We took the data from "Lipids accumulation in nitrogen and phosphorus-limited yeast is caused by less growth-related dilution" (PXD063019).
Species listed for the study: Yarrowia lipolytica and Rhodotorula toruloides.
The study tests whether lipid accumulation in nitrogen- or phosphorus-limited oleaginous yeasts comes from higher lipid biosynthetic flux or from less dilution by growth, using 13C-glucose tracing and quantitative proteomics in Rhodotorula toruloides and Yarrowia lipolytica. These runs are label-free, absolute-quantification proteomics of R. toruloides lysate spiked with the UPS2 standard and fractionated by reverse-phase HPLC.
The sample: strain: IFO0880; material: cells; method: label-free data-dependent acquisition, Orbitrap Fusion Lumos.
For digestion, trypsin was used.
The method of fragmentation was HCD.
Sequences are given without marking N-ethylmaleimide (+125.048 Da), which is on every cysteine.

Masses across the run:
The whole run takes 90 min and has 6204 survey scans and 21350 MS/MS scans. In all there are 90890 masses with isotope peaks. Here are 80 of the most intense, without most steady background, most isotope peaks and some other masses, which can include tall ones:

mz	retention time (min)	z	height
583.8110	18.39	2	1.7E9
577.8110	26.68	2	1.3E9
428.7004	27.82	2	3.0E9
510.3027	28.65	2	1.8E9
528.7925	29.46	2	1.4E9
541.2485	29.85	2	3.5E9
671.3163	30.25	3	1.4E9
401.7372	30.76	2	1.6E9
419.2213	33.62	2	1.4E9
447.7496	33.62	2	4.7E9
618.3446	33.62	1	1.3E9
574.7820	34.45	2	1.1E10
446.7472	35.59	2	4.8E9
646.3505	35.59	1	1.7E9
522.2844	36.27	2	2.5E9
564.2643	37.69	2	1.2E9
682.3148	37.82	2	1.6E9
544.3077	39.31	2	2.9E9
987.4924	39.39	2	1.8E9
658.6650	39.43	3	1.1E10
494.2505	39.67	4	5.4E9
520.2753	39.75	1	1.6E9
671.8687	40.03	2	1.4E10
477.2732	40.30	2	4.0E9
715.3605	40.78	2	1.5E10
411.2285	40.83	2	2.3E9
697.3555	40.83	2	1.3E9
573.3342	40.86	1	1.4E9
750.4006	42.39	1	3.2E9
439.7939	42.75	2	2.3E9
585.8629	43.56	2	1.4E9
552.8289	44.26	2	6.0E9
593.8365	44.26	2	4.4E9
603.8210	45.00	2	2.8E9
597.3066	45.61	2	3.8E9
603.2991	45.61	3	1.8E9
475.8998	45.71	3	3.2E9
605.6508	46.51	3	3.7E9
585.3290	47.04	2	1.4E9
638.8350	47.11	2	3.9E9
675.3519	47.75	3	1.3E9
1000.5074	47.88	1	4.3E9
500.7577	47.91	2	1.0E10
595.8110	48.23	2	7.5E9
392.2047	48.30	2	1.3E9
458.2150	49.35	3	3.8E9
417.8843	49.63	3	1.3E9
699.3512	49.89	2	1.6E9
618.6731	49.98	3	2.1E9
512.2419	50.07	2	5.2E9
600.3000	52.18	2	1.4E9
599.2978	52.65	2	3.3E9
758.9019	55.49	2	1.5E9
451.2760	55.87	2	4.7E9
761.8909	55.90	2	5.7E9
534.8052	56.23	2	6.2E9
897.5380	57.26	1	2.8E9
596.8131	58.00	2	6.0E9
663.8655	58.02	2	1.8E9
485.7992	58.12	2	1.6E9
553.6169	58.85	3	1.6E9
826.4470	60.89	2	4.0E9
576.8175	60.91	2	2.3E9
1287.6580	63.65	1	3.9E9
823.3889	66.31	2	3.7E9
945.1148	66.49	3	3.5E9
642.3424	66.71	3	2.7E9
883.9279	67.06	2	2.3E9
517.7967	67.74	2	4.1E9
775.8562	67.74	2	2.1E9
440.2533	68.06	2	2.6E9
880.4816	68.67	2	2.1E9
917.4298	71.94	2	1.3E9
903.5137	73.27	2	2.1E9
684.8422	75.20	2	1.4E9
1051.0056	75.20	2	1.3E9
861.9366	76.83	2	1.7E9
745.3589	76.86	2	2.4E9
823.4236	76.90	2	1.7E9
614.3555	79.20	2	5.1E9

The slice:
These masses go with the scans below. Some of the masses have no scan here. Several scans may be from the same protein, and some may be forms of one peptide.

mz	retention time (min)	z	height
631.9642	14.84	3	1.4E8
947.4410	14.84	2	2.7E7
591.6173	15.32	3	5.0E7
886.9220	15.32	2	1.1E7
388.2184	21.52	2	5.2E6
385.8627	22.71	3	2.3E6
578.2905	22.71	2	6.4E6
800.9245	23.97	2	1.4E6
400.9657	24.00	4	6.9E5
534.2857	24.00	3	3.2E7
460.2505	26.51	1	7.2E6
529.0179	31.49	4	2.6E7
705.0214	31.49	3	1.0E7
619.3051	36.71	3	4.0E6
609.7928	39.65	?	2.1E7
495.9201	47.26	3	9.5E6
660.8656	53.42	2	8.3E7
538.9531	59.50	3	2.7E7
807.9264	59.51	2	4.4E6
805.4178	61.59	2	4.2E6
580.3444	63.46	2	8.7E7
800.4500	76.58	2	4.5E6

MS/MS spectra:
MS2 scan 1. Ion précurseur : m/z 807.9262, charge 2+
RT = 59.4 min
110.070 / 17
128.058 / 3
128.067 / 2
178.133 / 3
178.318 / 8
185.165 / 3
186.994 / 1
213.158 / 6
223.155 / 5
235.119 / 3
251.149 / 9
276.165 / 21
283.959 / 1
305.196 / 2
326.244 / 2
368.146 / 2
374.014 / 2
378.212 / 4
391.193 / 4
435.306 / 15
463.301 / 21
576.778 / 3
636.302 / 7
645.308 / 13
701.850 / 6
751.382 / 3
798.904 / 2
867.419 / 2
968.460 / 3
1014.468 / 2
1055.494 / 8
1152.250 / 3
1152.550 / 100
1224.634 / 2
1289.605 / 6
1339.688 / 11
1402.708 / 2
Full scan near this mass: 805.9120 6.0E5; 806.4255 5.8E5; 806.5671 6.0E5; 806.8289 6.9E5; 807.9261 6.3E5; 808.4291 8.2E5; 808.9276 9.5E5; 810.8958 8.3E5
Top candidate: LVLHPSTFTLDDTR (prob. 99%)
Protein: Anthranilate phosphoribosyltransferase (RHTO0S_09e03818g, A0A061BBV0)
Explained peaks:
mz,ion
110.070,immonium H
185.165,a2+
213.158,b2+
223.155,internal LH-CO
235.119,internal HP
251.149,internal LH
276.165,y2+
326.244,b3+
391.193,y3+
435.306,a4+
463.301,b4+
576.778,y10++
636.302,y11-H2O++
645.308,y11++
701.850,y12++
751.382,y13++
867.419,y7+
968.460,y8+
1055.494,y9+
1152.550,y10+
1289.605,y11+
1339.688,b12+
1402.708,y12+

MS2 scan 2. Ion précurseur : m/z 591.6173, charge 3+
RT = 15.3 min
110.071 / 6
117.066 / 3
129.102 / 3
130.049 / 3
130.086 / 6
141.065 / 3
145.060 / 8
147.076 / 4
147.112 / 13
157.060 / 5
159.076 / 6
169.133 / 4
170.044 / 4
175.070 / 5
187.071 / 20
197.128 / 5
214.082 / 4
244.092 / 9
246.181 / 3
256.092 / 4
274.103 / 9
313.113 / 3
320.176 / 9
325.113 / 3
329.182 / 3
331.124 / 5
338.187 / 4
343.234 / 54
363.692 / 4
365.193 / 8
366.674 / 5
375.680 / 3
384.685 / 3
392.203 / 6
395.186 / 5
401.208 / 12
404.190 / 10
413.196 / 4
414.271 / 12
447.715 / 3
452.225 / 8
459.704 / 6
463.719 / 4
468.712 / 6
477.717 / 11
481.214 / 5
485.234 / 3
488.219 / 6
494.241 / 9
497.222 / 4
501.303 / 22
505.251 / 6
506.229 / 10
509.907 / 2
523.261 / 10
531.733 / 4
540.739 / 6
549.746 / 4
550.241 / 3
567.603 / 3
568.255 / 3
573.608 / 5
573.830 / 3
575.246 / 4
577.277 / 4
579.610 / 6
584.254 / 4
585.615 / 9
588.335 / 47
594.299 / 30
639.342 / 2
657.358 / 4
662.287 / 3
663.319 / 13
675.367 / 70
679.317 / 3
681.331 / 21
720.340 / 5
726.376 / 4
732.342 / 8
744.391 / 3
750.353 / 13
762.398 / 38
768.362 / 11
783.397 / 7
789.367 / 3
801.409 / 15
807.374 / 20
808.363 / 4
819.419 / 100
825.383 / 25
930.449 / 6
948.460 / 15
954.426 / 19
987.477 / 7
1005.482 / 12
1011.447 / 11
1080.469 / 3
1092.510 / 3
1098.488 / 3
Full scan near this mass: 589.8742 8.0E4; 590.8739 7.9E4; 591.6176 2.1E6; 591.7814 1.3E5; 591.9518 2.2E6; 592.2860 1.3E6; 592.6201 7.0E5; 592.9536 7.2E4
Top candidate: LNHSAASSGEGSSSSAPVK (prob. 99%)
Protein: BY PROTMAP: gi|472586035|gb|EMS23577.1| nuclear GTP-binding protein [Rhodosporidium toruloides NP11] gi|647395562|emb|CDR37075.1| RHTO0S02e10440g1_1 [Rhodosporidium toruloides] (FGENESH: predicted gene_1.121, A0A0K3C720)
Explained peaks:
mz,ion
110.071,immonium H
117.066,internal SG-CO
129.102,y1-H2O+
130.086,y1-NH3+
141.065,internal SA-H2O
145.060,internal SG
147.076,internal SS-CO
147.112,y1+
157.060,internal SS-H2O
159.076,internal SA
169.133,internal PV-CO
175.070,internal SS
187.071,internal GE
197.128,internal PV
244.092,internal GEG
246.181,y2+
256.092,internal SGE-H2O
274.103,internal SGE
329.182,y7-H2O++
331.124,internal SGEG
338.187,y7++
343.234,y3+
365.193,b3+
375.680,b8-H2O++
384.685,b8++
401.208,y9-H2O++
404.190,b9-H2O++
413.196,b9++
414.271,y4+
452.225,b4+
468.712,b10-H2O++
477.717,b10++
494.241,y11-H2O++
497.222,b11-H2O++
501.303,y5+
505.251,b5-H2O+
506.229,b11++
523.261,b5+
540.739,b12-H2O++
549.746,b12++
577.277,b6-NH3+
584.254,b13-H2O++
585.615,p-H2O+++
588.335,y6+
594.299,b6+
657.358,y7-H2O+
663.319,b7-H2O+
675.367,y7+
681.331,b7+
744.391,y8-H2O+
750.353,b8-H2O+
762.398,y8+
768.362,b8+
801.409,y9-H2O+
807.374,b9-H2O+
808.363,b9-NH3+
819.419,y9+
825.383,b9+
930.449,y10-H2O+
948.460,y10+
954.426,b10+
987.477,y11-H2O+
1005.482,y11+
1011.447,b11+
1080.469,b12-H2O+
1092.510,y12+
1098.488,b12+

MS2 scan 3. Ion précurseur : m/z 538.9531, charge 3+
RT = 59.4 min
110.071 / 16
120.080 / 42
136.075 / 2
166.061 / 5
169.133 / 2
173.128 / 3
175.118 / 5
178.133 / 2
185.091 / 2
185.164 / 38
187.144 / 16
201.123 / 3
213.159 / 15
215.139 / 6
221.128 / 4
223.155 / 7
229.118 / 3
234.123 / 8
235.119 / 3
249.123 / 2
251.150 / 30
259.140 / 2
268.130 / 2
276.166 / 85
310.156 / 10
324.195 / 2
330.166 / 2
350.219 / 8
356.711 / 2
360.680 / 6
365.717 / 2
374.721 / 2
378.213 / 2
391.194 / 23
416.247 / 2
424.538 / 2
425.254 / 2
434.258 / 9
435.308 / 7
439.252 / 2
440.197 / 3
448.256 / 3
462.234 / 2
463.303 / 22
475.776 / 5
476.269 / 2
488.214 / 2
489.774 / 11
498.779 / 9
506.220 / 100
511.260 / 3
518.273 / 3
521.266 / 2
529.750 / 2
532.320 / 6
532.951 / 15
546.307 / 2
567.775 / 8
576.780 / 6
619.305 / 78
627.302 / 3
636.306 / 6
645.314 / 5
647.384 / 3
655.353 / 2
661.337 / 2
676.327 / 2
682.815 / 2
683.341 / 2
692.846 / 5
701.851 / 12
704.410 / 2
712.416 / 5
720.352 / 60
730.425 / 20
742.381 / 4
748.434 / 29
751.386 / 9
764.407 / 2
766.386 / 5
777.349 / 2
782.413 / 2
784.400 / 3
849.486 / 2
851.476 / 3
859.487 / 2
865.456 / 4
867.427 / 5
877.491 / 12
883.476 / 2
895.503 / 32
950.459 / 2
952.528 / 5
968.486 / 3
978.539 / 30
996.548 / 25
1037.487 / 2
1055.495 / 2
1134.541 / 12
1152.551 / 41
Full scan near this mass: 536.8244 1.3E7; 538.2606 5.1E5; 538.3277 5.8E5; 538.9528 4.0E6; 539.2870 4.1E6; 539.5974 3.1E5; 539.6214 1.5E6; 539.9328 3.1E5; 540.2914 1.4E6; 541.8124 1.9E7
Same neutral mass as scan 1, in a different charge state and at about the same time. Recurring here: scan 1's y3+, y7+, y9+, y10+, y10++, y11++, y12++ and y13++.
Top candidate: LVLHPSTFTLDDTR (prob. 99%)
Protein: Anthranilate phosphoribosyltransferase (RHTO0S_09e03818g, A0A061BBV0)
Explained peaks:
mz,ion
110.071,immonium H
120.080,immonium F
175.118,y1+
185.091,internal PS
185.164,a2+
187.144,internal TL-CO
201.123,internal LD-CO
213.159,b2+
215.139,internal TL
221.128,internal TF-CO
223.155,internal LH-CO
229.118,internal LD
235.119,internal HP
249.123,internal TF
251.150,internal LH
259.140,y2-NH3+
276.166,y2+
310.156,y5++
324.195,b6++
330.166,internal TLD
350.219,internal VLH
360.680,y6++
365.717,b7-H2O++
374.721,b7++
391.194,y3+
435.308,a4+
439.252,b8-H2O++
448.256,b8++
463.303,b4+
488.214,y4-H2O+
489.774,b9-H2O++
498.779,b9++
506.220,y4+
532.951,p-H2O+++
567.775,y10-H2O++
576.780,y10++
619.305,y5+
636.306,y11-H2O++
645.314,y11++
647.384,b6+
661.337,b12-H2O++
692.846,y12-H2O++
701.851,y12++
720.352,y6+
730.425,b7-H2O+
742.381,y13-H2O++
748.434,b7+
751.386,y13++
867.427,y7+
877.491,b8-H2O+
895.503,b8+
950.459,y8-H2O+
978.539,b9-H2O+
996.548,b9+
1037.487,y9-H2O+
1055.495,y9+
1134.541,y10-H2O+
1152.551,y10+

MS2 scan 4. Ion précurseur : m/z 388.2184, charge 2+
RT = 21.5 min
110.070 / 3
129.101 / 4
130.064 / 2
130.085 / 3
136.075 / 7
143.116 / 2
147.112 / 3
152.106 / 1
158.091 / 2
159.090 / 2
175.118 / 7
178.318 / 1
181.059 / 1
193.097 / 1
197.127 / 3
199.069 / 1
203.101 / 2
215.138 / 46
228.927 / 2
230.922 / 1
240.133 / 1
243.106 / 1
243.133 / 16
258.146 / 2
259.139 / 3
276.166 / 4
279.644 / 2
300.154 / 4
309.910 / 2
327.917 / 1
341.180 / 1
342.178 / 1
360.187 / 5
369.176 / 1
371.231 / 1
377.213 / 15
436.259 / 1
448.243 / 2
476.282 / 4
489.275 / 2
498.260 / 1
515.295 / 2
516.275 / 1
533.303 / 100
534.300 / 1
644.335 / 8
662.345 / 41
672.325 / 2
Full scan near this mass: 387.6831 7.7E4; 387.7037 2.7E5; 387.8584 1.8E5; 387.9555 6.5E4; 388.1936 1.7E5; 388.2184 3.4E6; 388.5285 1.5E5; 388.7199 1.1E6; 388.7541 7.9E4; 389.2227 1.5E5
Top candidate: LEGVTTR (prob. 99%)
Protein: Ribonuclease H (FGENESH: predicted gene_1.174, A0A0K3C651)
Explained peaks:
mz,ion
158.091,y1-NH3+
175.118,y1+
203.101,internal TT
215.138,a2+
243.133,b2+
258.146,y5-H2O++
259.139,y2-NH3+
276.166,y2+
300.154,b3+
360.187,y3-NH3+
377.213,y3+
476.282,y4+
515.295,y5-H2O+
516.275,y5-NH3+
533.303,y5+
644.335,y6-H2O+
662.345,y6+

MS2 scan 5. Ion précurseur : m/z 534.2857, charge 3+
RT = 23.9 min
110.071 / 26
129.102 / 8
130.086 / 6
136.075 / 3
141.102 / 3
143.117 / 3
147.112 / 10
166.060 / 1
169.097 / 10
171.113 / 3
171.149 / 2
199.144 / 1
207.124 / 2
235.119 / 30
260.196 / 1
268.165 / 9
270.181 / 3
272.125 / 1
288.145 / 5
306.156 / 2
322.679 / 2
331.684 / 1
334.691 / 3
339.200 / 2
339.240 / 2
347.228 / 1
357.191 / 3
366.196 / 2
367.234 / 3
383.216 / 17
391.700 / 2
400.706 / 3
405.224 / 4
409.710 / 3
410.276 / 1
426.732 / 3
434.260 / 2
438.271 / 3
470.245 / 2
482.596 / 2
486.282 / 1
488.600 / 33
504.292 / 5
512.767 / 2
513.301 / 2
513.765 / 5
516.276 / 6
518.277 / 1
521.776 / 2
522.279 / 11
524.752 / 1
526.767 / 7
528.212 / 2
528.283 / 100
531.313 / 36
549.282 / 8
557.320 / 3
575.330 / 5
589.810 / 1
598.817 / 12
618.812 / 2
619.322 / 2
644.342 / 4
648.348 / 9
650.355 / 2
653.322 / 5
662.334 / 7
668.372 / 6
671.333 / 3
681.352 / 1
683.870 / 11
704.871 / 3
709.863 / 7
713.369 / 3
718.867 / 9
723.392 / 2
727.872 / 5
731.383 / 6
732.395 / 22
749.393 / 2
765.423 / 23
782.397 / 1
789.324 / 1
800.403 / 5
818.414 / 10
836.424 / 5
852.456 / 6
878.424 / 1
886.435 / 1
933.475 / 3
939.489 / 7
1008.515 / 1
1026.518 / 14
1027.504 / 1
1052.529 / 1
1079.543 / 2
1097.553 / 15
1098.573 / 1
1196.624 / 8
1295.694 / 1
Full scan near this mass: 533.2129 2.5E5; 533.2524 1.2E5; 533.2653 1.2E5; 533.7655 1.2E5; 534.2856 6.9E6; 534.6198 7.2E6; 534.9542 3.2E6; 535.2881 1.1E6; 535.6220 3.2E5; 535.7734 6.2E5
Top candidate: HPAVVASSSPHPSSLK (prob. 99%)
Protein: Ribonuclease H (FGENESH: predicted gene_1.174, A0A0K3C651)
Explained peaks:
mz,ion
110.071,immonium H
129.102,y1-H2O+
130.086,y1-NH3+
141.102,internal PA-CO
143.117,internal AV-CO
147.112,y1+
169.097,internal PA
171.113,internal AV
171.149,internal VV-CO
199.144,internal VV
207.124,a2+
235.119,b2+
260.196,y2+
268.165,internal PAV
270.181,internal AVV
272.125,internal SSP
288.145,b3-H2O+
306.156,b3+
322.679,b7-H2O++
331.684,b7++
334.691,y6++
347.228,y3+
366.196,b8-H2O++
367.234,internal PAVV
383.216,y7++
405.224,b4+
409.710,b9-H2O++
426.732,y8++
434.260,y4+
438.271,internal PAVVA
470.245,y9++
486.282,b5-H2O+
488.600,y15+++
504.292,b5+
513.301,y5-H2O+
513.765,y10++
526.767,b11-H2O++
528.283,p-H2O+++
531.313,y5+
549.282,y11++
557.320,b6-H2O+
575.330,b6+
589.810,y12-H2O++
598.817,y12++
618.812,b13-H2O++
619.322,internal PHPSSL
648.348,y13++
650.355,y6-H2O+
668.372,y6+
671.333,b14++
683.870,y14++
718.867,b15-H2O++
723.392,y15-H2O++
727.872,b15++
731.383,b8-H2O+
732.395,y15++
749.393,b8+
765.423,y7+
818.414,b9-H2O+
836.424,b9+
852.456,y8+
933.475,b10+
939.489,y9+
1008.515,y10-H2O+
1026.518,y10+
1052.529,b11-H2O+
1079.543,y11-H2O+
1097.553,y11+
1196.624,y12+
1295.694,y13+

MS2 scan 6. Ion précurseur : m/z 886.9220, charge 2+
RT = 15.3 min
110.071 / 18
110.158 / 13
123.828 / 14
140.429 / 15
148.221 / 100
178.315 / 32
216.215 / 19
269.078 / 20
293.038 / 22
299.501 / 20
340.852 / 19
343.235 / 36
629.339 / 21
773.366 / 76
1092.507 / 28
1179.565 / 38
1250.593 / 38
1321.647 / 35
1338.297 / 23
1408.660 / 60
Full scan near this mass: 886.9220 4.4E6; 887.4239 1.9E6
Top candidate: LNHSAASSGEGSSSSAPVK (prob. 90%)
Protein: BY PROTMAP: gi|472586035|gb|EMS23577.1| nuclear GTP-binding protein [Rhodosporidium toruloides NP11] gi|647395562|emb|CDR37075.1| RHTO0S02e10440g1_1 [Rhodosporidium toruloides] (FGENESH: predicted gene_1.121, A0A0K3C720)
Explained peaks:
mz,ion
110.071,immonium H
343.235,y3+
773.366,y17++
1179.565,y13+
1250.593,y14+
1408.660,y16+

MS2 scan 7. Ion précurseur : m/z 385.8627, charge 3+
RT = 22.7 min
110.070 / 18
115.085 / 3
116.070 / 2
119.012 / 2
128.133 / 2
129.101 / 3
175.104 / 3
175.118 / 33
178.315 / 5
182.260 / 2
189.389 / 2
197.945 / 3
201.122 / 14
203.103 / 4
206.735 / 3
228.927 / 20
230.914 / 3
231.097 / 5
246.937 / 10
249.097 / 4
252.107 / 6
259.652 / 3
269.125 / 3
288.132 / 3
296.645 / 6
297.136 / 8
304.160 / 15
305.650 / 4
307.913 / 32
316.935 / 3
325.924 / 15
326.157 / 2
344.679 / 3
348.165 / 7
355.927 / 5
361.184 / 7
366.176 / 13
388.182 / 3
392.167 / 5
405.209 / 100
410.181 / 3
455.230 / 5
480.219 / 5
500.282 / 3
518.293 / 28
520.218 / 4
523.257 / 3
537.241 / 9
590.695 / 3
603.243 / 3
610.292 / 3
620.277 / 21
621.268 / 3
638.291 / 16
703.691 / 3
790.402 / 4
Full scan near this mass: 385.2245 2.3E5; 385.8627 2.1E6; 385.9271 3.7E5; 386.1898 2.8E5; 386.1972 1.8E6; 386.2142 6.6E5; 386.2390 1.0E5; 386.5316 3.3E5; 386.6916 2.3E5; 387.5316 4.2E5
Top candidate: DLHNGTITER (prob. 99%)
Protein: Anthranilate phosphoribosyltransferase (RHTO0S_09e03818g, A0A061BBV0)
Explained peaks:
mz,ion
110.070,immonium H
175.118,y1+
201.122,a2+
203.103,internal TE-CO
231.097,internal TE
252.107,internal HN
259.652,y4++
269.125,b5++
304.160,y2+
348.165,b3-H2O+
366.176,b3+
388.182,y3-NH3+
405.209,y3+
410.181,internal HNGT
455.230,y8-H2O++
480.219,b4+
500.282,y4-H2O+
518.293,y4+
520.218,b5-NH3+
537.241,b5+
610.292,a6+
620.277,b6-H2O+
621.268,b6-NH3+
638.291,b6+
790.402,y7+

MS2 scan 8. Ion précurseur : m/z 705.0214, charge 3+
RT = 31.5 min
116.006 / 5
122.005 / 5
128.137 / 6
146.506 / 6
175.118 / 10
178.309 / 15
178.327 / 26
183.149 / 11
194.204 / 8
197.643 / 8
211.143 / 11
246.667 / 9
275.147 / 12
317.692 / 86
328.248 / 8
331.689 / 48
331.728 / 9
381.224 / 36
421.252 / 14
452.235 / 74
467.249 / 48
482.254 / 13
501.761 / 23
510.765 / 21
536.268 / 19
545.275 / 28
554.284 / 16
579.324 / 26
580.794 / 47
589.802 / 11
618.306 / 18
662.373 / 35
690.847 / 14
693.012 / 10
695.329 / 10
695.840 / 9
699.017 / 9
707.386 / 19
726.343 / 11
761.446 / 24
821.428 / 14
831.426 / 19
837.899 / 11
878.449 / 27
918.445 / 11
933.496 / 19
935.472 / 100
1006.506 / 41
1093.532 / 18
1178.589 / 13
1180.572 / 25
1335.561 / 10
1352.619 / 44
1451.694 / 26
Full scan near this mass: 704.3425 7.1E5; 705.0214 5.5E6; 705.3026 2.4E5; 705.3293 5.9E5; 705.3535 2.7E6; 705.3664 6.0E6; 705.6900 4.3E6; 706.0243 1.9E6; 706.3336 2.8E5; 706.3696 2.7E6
Top candidate: TRGHPIVGDSSAGGNQSAFVR (prob. 99%)
Protein: Vacuolar transporter chaperone complex subunit 4 (FGENESH: predicted gene_3.231, A0A0K3C875)
Explained peaks:
mz,ion
175.118,y1+
183.149,internal PI-CO
211.143,internal PI
275.147,b5++
331.689,b6++
381.224,b7++
421.252,y3+
452.235,b4+
467.249,b9++
501.761,b10-H2O++
510.765,b10++
545.275,b11-H2O++
554.284,b11++
579.324,y5+
580.794,b12-H2O++
589.802,b12++
618.306,b13++
662.373,b6+
695.329,b15-NH3++
699.017,p-H2O+++
707.386,y6+
726.343,y15++
761.446,b7+
821.428,y7+
831.426,y17++
837.899,b18-H2O++
878.449,y8+
918.445,y9-NH3+
933.496,b9+
935.472,y9+
1006.506,y10+
1093.532,y11+
1178.589,b12+
1180.572,y12+
1352.619,y14+
1451.694,y15+

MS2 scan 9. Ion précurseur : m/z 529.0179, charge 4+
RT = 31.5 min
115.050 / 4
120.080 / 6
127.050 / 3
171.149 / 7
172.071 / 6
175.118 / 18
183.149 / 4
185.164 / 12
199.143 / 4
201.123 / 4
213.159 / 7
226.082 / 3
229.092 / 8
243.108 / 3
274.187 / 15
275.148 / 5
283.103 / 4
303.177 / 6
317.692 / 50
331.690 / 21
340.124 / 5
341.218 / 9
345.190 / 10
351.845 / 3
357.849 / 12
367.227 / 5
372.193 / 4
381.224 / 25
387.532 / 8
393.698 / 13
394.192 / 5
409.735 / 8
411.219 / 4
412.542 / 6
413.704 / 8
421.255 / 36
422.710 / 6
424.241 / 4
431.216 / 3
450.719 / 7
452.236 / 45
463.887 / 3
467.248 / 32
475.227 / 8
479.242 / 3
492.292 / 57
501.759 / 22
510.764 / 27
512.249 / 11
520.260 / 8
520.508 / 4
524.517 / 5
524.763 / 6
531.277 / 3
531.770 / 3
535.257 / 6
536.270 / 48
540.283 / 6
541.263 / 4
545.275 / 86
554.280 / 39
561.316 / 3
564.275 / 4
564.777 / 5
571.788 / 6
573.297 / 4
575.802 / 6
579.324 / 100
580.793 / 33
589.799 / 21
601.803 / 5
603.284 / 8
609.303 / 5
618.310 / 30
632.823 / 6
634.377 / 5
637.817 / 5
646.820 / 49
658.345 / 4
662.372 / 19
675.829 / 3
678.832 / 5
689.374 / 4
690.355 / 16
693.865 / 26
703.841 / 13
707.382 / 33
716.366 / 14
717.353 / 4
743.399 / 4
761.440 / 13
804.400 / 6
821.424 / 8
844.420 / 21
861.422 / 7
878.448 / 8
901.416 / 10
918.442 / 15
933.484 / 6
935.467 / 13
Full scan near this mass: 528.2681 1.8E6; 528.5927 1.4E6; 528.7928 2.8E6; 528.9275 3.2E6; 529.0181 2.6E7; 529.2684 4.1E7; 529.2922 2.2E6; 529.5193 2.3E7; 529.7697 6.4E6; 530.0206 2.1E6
Same neutral mass as scan 8, at another charge and at about the same time. Shared peaks include scan 8's b13++, y1+, y3+, y5+, y6+, y7+, y8+ and y9+.
Top candidate: TRGHPIVGDSSAGGNQSAFVR (prob. 99%)
Protein: Vacuolar transporter chaperone complex subunit 4 (FGENESH: predicted gene_3.231, A0A0K3C875)
Explained peaks:
mz,ion
115.050,internal GG
120.080,immonium F
172.071,internal GN
175.118,y1+
185.164,internal IV-CO
213.159,internal IV
229.092,internal GGN
243.108,internal NQ
274.187,y2+
275.148,b5++
331.690,b6++
345.190,y6-H2O++
381.224,b7++
409.735,b8++
411.219,y7++
412.542,b13+++
421.255,y3+
424.241,a4+
431.216,y8-NH3++
452.236,b4+
467.248,b9++
492.292,y4+
501.759,b10-H2O++
510.764,b10++
512.249,b16+++
524.517,p-H2O++++
524.763,p-NH3++++
531.277,b5-H2O+
541.263,b17+++
545.275,b11-H2O++
554.280,b11++
561.316,y5-H2O+
579.324,y5+
580.793,b12-H2O++
589.799,b12++
609.303,b13-H2O++
618.310,b13++
634.377,a6+
637.817,b14-H2O++
646.820,b14++
662.372,b6+
689.374,y6-H2O+
690.355,y6-NH3+
703.841,b15++
707.382,y6+
761.440,b7+
804.400,y7-NH3+
821.424,y7+
861.422,y8-NH3+
878.448,y8+
918.442,y9-NH3+
933.484,b9+
935.467,y9+

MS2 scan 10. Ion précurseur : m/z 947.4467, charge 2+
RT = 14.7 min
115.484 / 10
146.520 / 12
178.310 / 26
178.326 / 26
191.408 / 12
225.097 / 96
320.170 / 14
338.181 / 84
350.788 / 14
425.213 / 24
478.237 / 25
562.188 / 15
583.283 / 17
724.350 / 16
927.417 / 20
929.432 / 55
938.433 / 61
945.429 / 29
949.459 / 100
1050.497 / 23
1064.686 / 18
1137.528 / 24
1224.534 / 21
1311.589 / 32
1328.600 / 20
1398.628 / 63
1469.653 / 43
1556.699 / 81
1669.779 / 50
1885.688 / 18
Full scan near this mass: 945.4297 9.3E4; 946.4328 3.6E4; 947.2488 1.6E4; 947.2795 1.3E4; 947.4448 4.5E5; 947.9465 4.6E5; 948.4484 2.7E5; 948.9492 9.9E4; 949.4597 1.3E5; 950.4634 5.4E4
Top candidate: SHLSASSSSTPQSASGSSTK (prob. 90%)
Protein: BY PROTMAP: gi|472586035|gb|EMS23577.1| nuclear GTP-binding protein [Rhodosporidium toruloides NP11] gi|647395562|emb|CDR37075.1| RHTO0S02e10440g1_1 [Rhodosporidium toruloides] (FGENESH: predicted gene_1.121, A0A0K3C720)
Explained peaks:
mz,ion
225.097,b2+
320.170,b3-H2O+
338.181,b3+
425.213,b4+
478.237,b5-H2O+
583.283,b6+
724.350,y8+
927.417,b10-H2O+
938.433,p-H2O++
945.429,b10+
949.459,y10+
1050.497,y11+
1137.528,y12+
1311.589,y14+
1328.600,b14+
1398.628,y15+
1469.653,y16+
1556.699,y17+
1669.779,y18+

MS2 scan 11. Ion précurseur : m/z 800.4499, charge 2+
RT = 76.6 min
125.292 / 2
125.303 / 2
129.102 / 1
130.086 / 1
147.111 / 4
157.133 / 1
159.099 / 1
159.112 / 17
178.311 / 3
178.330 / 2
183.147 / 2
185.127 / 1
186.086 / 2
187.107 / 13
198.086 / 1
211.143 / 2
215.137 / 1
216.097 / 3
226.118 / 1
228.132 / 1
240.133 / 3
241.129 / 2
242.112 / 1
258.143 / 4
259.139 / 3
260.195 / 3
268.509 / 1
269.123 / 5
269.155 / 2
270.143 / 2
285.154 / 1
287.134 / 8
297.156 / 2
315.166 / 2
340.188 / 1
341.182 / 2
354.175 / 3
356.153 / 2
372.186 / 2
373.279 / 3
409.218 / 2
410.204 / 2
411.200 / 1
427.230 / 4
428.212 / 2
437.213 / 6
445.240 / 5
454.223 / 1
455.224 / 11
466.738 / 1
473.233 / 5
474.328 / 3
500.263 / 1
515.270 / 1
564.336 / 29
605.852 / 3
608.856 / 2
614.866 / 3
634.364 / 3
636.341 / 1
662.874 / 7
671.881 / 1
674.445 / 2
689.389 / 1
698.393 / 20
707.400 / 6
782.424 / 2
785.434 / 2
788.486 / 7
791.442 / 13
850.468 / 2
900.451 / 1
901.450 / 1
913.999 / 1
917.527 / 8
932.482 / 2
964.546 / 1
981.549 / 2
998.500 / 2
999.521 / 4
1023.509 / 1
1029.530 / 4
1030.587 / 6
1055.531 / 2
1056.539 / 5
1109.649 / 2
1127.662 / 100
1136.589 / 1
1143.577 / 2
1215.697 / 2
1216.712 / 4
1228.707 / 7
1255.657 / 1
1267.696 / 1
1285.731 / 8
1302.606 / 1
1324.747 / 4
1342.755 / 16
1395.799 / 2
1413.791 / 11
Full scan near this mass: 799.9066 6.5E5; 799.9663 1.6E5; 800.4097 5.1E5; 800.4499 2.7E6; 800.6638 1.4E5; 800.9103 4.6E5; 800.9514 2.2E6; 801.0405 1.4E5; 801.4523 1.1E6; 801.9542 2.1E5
Top candidate: SVAGGTPLENSLTLLK (prob. 99%)
Protein: Anthranilate phosphoribosyltransferase (RHTO0S_09e03818g, A0A061BBV0)
Explained peaks:
mz,ion
129.102,y1-H2O+
130.086,y1-NH3+
147.111,y1+
159.112,a2+
183.147,internal PL-CO
186.086,internal AGG
187.107,b2+
198.086,internal GGT-H2O
211.143,internal PL
215.137,internal LT
216.097,internal GGT
228.132,internal VAG
240.133,b3-H2O+
258.143,b3+
260.195,y2+
285.154,internal VAGG
287.134,internal AGGT
297.156,b4-H2O+
315.166,b4+
340.188,internal PLE
354.175,b5-H2O+
372.186,b5+
373.279,y3+
445.240,a6+
455.224,b6-H2O+
473.233,b6+
474.328,y4+
564.336,y10++
605.852,y11-H2O++
614.866,y11++
634.364,y12-H2O++
662.874,y13-H2O++
671.881,y13++
674.445,y6+
698.393,y14-H2O++
707.400,y14++
788.486,y7+
791.442,p-H2O++
917.527,y8+
1109.649,y10-H2O+
1127.662,y10+
1228.707,y11+
1285.731,y12+
1324.747,y13-H2O+
1342.755,y13+
1413.791,y14+

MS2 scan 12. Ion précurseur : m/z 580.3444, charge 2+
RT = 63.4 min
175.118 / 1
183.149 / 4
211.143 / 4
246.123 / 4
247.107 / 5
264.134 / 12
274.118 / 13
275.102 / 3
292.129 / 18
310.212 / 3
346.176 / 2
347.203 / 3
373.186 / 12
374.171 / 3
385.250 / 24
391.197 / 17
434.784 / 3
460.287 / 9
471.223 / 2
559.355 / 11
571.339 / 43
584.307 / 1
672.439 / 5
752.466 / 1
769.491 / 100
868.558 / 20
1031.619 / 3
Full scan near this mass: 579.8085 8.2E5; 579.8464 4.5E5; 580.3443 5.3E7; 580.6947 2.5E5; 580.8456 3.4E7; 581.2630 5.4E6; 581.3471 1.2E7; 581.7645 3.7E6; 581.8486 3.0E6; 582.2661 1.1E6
Top candidate: QYVPLVLTAR (prob. 99%)
Protein: Putative Exopolyphosphatase (FGENESH: predicted gene_6.365, A0A0K3CG82)
Explained peaks:
mz,ion
175.118,y1+
183.149,internal PL-CO
211.143,internal PL
264.134,a2+
274.118,b2-H2O+
275.102,b2-NH3+
292.129,b2+
310.212,internal VPL
347.203,y3+
373.186,b3-H2O+
374.171,b3-NH3+
385.250,y7++
391.197,b3+
434.784,y8++
460.287,y4+
471.223,b4-NH3+
559.355,y5+
571.339,p-H2O++
584.307,b5-NH3+
672.439,y6+
752.466,y7-NH3+
769.491,y7+
868.558,y8+
1031.619,y9+

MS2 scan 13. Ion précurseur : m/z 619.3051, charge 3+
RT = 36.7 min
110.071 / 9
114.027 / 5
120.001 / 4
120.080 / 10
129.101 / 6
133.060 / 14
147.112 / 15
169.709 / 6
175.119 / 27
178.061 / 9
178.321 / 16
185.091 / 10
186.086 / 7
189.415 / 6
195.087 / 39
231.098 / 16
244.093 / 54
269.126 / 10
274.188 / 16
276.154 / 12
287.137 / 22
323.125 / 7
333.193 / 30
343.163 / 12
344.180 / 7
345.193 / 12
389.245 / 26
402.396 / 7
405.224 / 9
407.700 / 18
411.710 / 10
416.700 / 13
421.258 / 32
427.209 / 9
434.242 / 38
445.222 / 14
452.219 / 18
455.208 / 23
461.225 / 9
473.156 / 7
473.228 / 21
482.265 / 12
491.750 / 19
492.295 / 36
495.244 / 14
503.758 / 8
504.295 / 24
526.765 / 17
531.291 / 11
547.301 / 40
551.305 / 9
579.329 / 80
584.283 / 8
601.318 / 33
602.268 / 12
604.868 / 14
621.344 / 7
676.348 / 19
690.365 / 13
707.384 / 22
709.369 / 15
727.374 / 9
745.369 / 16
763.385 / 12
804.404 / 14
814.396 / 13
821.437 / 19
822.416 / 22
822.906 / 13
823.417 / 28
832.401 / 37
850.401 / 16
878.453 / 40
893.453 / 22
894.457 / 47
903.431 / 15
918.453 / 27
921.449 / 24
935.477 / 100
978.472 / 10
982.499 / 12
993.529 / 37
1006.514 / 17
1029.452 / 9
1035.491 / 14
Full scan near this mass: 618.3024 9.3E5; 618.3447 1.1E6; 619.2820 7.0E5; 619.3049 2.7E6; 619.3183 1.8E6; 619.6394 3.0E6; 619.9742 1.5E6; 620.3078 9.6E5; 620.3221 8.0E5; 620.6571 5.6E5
Relative to scan 8, the neutral mass is about 257.15 Da lighter. Shared peaks include scan 8's y1+, y3+, y5+, y6+, y7+, y8+, y9+ and y10+. Moved by the same mass: that scan's b4+ to 195.087 (b2+ here), b6+ to 405.224 (b4+ here), b7+ to 504.295 (b5+ here), b9+ to 676.348 (b7+ here), b12+ to 921.449 (b10+ here).
Top candidate: GHPIVGDSSAGGNQSAFVR (prob. 99%)
Protein: Vacuolar transporter chaperone complex subunit 4 (FGENESH: predicted gene_3.231, A0A0K3C875)
Explained peaks:
mz,ion
110.071,immonium H
120.080,immonium F
175.119,y1+
195.087,b2+
269.126,internal QSA-H2O
274.188,y2+
287.137,internal QSA
345.193,y6-H2O++
405.224,b4+
416.700,b9-H2O++
421.258,y3+
452.219,b10-H2O++
461.225,b10++
482.265,internal PIVGD
492.295,y4+
495.244,y10-NH3++
503.758,y10++
504.295,b5+
579.329,y5+
676.348,b7+
690.365,y6-NH3+
707.384,y6+
745.369,b8-H2O+
763.385,b8+
804.404,y7-NH3+
821.437,y7+
822.416,y17-H2O++
822.906,y17-NH3++
832.401,b9-H2O+
850.401,b9+
878.453,y8+
893.453,a10+
903.431,b10-H2O+
918.453,y9-NH3+
921.449,b10+
935.477,y9+
978.472,b11+
1006.514,y10+
1035.491,b12+

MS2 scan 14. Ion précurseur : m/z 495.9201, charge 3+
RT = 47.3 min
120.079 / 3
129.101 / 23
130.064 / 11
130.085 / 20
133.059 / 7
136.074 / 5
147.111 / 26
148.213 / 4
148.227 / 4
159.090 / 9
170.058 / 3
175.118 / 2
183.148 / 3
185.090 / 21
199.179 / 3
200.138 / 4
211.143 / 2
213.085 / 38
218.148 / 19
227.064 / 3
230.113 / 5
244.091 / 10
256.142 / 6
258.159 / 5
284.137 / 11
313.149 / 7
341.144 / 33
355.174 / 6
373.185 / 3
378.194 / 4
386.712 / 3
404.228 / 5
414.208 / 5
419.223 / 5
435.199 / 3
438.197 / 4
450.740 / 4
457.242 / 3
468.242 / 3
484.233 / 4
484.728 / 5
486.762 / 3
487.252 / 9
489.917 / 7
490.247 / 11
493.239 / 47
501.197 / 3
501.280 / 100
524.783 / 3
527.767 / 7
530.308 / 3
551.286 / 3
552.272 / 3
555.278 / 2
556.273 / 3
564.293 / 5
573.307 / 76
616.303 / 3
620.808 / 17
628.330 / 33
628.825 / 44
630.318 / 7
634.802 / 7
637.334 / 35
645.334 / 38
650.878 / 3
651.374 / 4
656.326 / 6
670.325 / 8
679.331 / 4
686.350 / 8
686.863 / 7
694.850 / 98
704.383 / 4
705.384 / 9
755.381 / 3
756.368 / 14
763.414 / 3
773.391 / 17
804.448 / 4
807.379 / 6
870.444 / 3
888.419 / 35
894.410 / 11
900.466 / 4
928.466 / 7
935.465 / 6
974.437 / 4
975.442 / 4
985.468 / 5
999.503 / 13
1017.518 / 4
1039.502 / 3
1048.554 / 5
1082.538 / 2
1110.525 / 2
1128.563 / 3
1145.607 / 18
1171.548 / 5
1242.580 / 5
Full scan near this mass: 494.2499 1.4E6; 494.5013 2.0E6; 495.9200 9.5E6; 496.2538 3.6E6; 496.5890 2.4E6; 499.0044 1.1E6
Top candidate: PDQPLYRDPWAK (prob. 99%)
Protein: RHTO0S06e06876g1_1 (RHTO0S_06e06876g, A0A061AX82)
Explained peaks:
mz,ion
129.101,y1-H2O+
130.085,y1-NH3+
136.074,immonium Y
147.111,y1+
159.090,immonium W
183.148,internal PL-CO
185.090,a2+
200.138,y2-H2O+
211.143,internal PL
213.085,b2+
218.148,y2+
244.091,internal DQ
256.142,internal PW-CO
284.137,internal PW
313.149,a3+
341.144,b3+
355.174,internal PWA
378.194,y6-NH3++
386.712,y6++
404.228,y3+
435.199,internal YRD
438.197,b4+
468.242,y7++
484.233,b8-H2O++
484.728,b8-NH3++
489.917,p-H2O+++
490.247,p-NH3+++
493.239,b8++
501.280,y4+
524.783,y8++
530.308,internal PLYR
551.286,b5+
564.293,y9-H2O++
573.307,y9++
616.303,y5+
628.330,y10-H2O++
628.825,y10-NH3++
634.802,b10++
637.334,y10++
645.334,internal PLYRD
670.325,b11++
686.350,y11-NH3++
694.850,y11++
755.381,y6-NH3+
870.444,b7+
935.465,y7+
985.468,b8+
1048.554,y8+
1082.538,b9+
1128.563,y9-NH3+
1145.607,y9+

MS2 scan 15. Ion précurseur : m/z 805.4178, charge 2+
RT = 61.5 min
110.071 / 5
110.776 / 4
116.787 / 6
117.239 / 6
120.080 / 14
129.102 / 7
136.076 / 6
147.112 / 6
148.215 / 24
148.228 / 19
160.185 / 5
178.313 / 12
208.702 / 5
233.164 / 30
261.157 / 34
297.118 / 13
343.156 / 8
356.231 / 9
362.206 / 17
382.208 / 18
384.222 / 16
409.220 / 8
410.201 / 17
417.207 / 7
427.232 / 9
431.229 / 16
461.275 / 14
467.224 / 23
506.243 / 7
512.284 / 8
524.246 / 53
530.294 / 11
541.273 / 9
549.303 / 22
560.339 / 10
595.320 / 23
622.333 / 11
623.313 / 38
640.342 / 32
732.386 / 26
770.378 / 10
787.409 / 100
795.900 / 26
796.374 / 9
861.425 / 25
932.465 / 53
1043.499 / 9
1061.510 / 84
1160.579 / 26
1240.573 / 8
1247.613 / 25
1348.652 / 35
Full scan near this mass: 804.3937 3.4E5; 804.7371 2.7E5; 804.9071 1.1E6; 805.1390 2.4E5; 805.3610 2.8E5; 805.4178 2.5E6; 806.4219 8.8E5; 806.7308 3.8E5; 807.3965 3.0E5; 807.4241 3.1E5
Top candidate: LFTSVEAEGDVSLNK as its M+1 isotope (prob. 90%)
Protein: BY PROTMAP: gi|472586035|gb|EMS23577.1| nuclear GTP-binding protein [Rhodosporidium toruloides NP11] gi|647395562|emb|CDR37075.1| RHTO0S02e10440g1_1 [Rhodosporidium toruloides] (FGENESH: predicted gene_1.121, A0A0K3C720)
Explained peaks:
mz,ion
120.080,immonium F
129.102,y1-H2O+
147.112,y1+
233.164,a2+
261.157,b2+
356.231,y3-H2O+
362.206,b3+
431.229,b4-H2O+
461.275,y4+
530.294,b5-H2O+
560.339,y5+
732.386,y7+
795.900,p-H2O++
861.425,y8+
932.465,y9+
1043.499,y10-H2O+
1061.510,y10+
1160.579,y11+
1247.613,y12+
1348.652,b13+

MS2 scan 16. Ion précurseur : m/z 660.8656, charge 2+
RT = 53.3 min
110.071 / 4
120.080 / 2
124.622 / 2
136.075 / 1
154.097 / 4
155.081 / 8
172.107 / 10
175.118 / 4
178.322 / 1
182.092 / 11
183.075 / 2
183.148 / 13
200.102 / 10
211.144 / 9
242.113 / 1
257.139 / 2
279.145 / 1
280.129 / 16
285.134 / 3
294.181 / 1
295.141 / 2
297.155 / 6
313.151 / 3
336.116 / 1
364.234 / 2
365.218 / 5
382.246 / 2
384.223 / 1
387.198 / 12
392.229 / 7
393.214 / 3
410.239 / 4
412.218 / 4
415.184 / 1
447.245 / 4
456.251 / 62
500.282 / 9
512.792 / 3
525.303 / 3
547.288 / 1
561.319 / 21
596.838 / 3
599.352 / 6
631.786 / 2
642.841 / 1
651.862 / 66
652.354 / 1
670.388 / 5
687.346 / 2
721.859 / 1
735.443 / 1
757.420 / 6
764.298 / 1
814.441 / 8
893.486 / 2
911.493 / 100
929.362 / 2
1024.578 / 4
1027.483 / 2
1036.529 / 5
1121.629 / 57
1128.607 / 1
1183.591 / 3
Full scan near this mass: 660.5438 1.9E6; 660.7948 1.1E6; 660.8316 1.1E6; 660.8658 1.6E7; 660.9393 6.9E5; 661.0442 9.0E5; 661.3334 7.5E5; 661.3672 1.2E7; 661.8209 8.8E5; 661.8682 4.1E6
Top candidate: QAPLPGSAVLPDR (prob. 99%)
Protein: BY PROTMAP: gi|472587901|gb|EMS25397.1| 37S ribosomal protein [Rhodosporidium toruloides NP11] gi|647401595|emb|CDR47950.1| RHTO0S15e04082g1_1 [Rhodosporidium toruloides] (FGENESH: predicted gene_7.370, A0A0K3CEH6)
Explained peaks:
mz,ion
155.081,internal PG
172.107,a2+
175.118,y1+
182.092,b2-H2O+
183.075,b2-NH3+
183.148,internal PL-CO
200.102,b2+
211.144,internal PL
242.113,internal PGS
279.145,b3-H2O+
280.129,b3-NH3+
297.155,b3+
313.151,internal PGSA
365.218,internal PLPG
382.246,a4+
387.198,y3+
392.229,b4-H2O+
393.214,b4-NH3+
410.239,b4+
412.218,internal PGSAV
447.245,y9-H2O++
456.251,y9++
500.282,y4+
512.792,y10++
525.303,internal PGSAVL
547.288,b6-NH3+
561.319,y11++
596.838,y12++
599.352,y5+
651.862,p-H2O++
652.354,p-NH3++
670.388,y6+
757.420,y7+
814.441,y8+
893.486,y9-H2O+
911.493,y9+
1024.578,y10+
1121.629,y11+
1128.607,b12-H2O+

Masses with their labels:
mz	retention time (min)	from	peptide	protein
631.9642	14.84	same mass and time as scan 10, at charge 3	SHLSASSSSTPQSASGSSTK	BY PROTMAP: gi|472586035|gb|EMS23577.1| nuclear GTP-binding protein [Rhodosporidium toruloides NP11] gi|647395562|emb|CDR37075.1| RHTO0S02e10440g1_1 [Rhodosporidium toruloides] (A0A0K3C720)
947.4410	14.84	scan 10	SHLSASSSSTPQSASGSSTK	BY PROTMAP: gi|472586035|gb|EMS23577.1| nuclear GTP-binding protein [Rhodosporidium toruloides NP11] gi|647395562|emb|CDR37075.1| RHTO0S02e10440g1_1 [Rhodosporidium toruloides] (A0A0K3C720)
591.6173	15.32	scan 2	LNHSAASSGEGSSSSAPVK	BY PROTMAP: gi|472586035|gb|EMS23577.1| nuclear GTP-binding protein [Rhodosporidium toruloides NP11] gi|647395562|emb|CDR37075.1| RHTO0S02e10440g1_1 [Rhodosporidium toruloides] (A0A0K3C720)
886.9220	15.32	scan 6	LNHSAASSGEGSSSSAPVK	BY PROTMAP: gi|472586035|gb|EMS23577.1| nuclear GTP-binding protein [Rhodosporidium toruloides NP11] gi|647395562|emb|CDR37075.1| RHTO0S02e10440g1_1 [Rhodosporidium toruloides] (A0A0K3C720)
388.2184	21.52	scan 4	LEGVTTR	Ribonuclease H (A0A0K3C651)
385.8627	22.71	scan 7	DLHNGTITER	Anthranilate phosphoribosyltransferase (A0A061BBV0)
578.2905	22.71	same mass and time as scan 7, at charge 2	DLHNGTITER	Anthranilate phosphoribosyltransferase (A0A061BBV0)
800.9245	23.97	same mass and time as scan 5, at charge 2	HPAVVASSSPHPSSLK	Ribonuclease H (A0A0K3C651)
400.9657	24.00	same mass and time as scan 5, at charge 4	HPAVVASSSPHPSSLK	Ribonuclease H (A0A0K3C651)
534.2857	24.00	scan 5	HPAVVASSSPHPSSLK	Ribonuclease H (A0A0K3C651)
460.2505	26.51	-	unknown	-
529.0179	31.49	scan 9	TRGHPIVGDSSAGGNQSAFVR	Vacuolar transporter chaperone complex subunit 4 (A0A0K3C875)
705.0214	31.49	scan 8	TRGHPIVGDSSAGGNQSAFVR	Vacuolar transporter chaperone complex subunit 4 (A0A0K3C875)
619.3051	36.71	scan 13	GHPIVGDSSAGGNQSAFVR	Vacuolar transporter chaperone complex subunit 4 (A0A0K3C875)
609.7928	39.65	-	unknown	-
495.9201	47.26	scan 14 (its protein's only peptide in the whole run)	PDQPLYRDPWAK	RHTO0S06e06876g1_1 (A0A061AX82) (rests on one peptide)
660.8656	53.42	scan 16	QAPLPGSAVLPDR	BY PROTMAP: gi|472587901|gb|EMS25397.1| 37S ribosomal protein [Rhodosporidium toruloides NP11] gi|647401595|emb|CDR47950.1| RHTO0S15e04082g1_1 [Rhodosporidium toruloides] (A0A0K3CEH6)
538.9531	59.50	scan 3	LVLHPSTFTLDDTR	Anthranilate phosphoribosyltransferase (A0A061BBV0)
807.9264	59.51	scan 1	LVLHPSTFTLDDTR	Anthranilate phosphoribosyltransferase (A0A061BBV0)
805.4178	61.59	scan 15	LFTSVEAEGDVSLNK as its M+1 isotope	BY PROTMAP: gi|472586035|gb|EMS23577.1| nuclear GTP-binding protein [Rhodosporidium toruloides NP11] gi|647395562|emb|CDR37075.1| RHTO0S02e10440g1_1 [Rhodosporidium toruloides] (A0A0K3C720)
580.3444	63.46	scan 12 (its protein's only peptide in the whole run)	QYVPLVLTAR	Putative Exopolyphosphatase (A0A0K3CG82) (rests on one peptide)
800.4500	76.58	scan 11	SVAGGTPLENSLTLLK	Anthranilate phosphoribosyltransferase (A0A061BBV0)

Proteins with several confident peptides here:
- Scans 1, 3, 7 and 11: 3 peptides of Anthranilate phosphoribosyltransferase (RHTO0S_09e03818g, A0A061BBV0). These scans cover residues 48-61, 284-293 and 309-324 of its 400 residues.
- Scans 2, 6, 10 and 15: 3 peptides of BY PROTMAP: gi|472586035|gb|EMS23577.1| nuclear GTP-binding protein [Rhodosporidium toruloides NP11] gi|647395562|emb|CDR37075.1| RHTO0S02e10440g1_1 [Rhodosporidium toruloides] (FGENESH: predicted gene_1.121, A0A0K3C720). These scans cover residues 222-241, 252-270 and 622-636 of its 727 residues.
- Scans 4 and 5: 2 peptides of Ribonuclease H (FGENESH: predicted gene_1.174, A0A0K3C651). These scans cover residues 15-30 and 359-365 of its 669 residues.
- Scans 8, 9 and 13: 2 peptides of Vacuolar transporter chaperone complex subunit 4 (FGENESH: predicted gene_3.231, A0A0K3C875). These scans cover residues 208-228 of its 811 residues.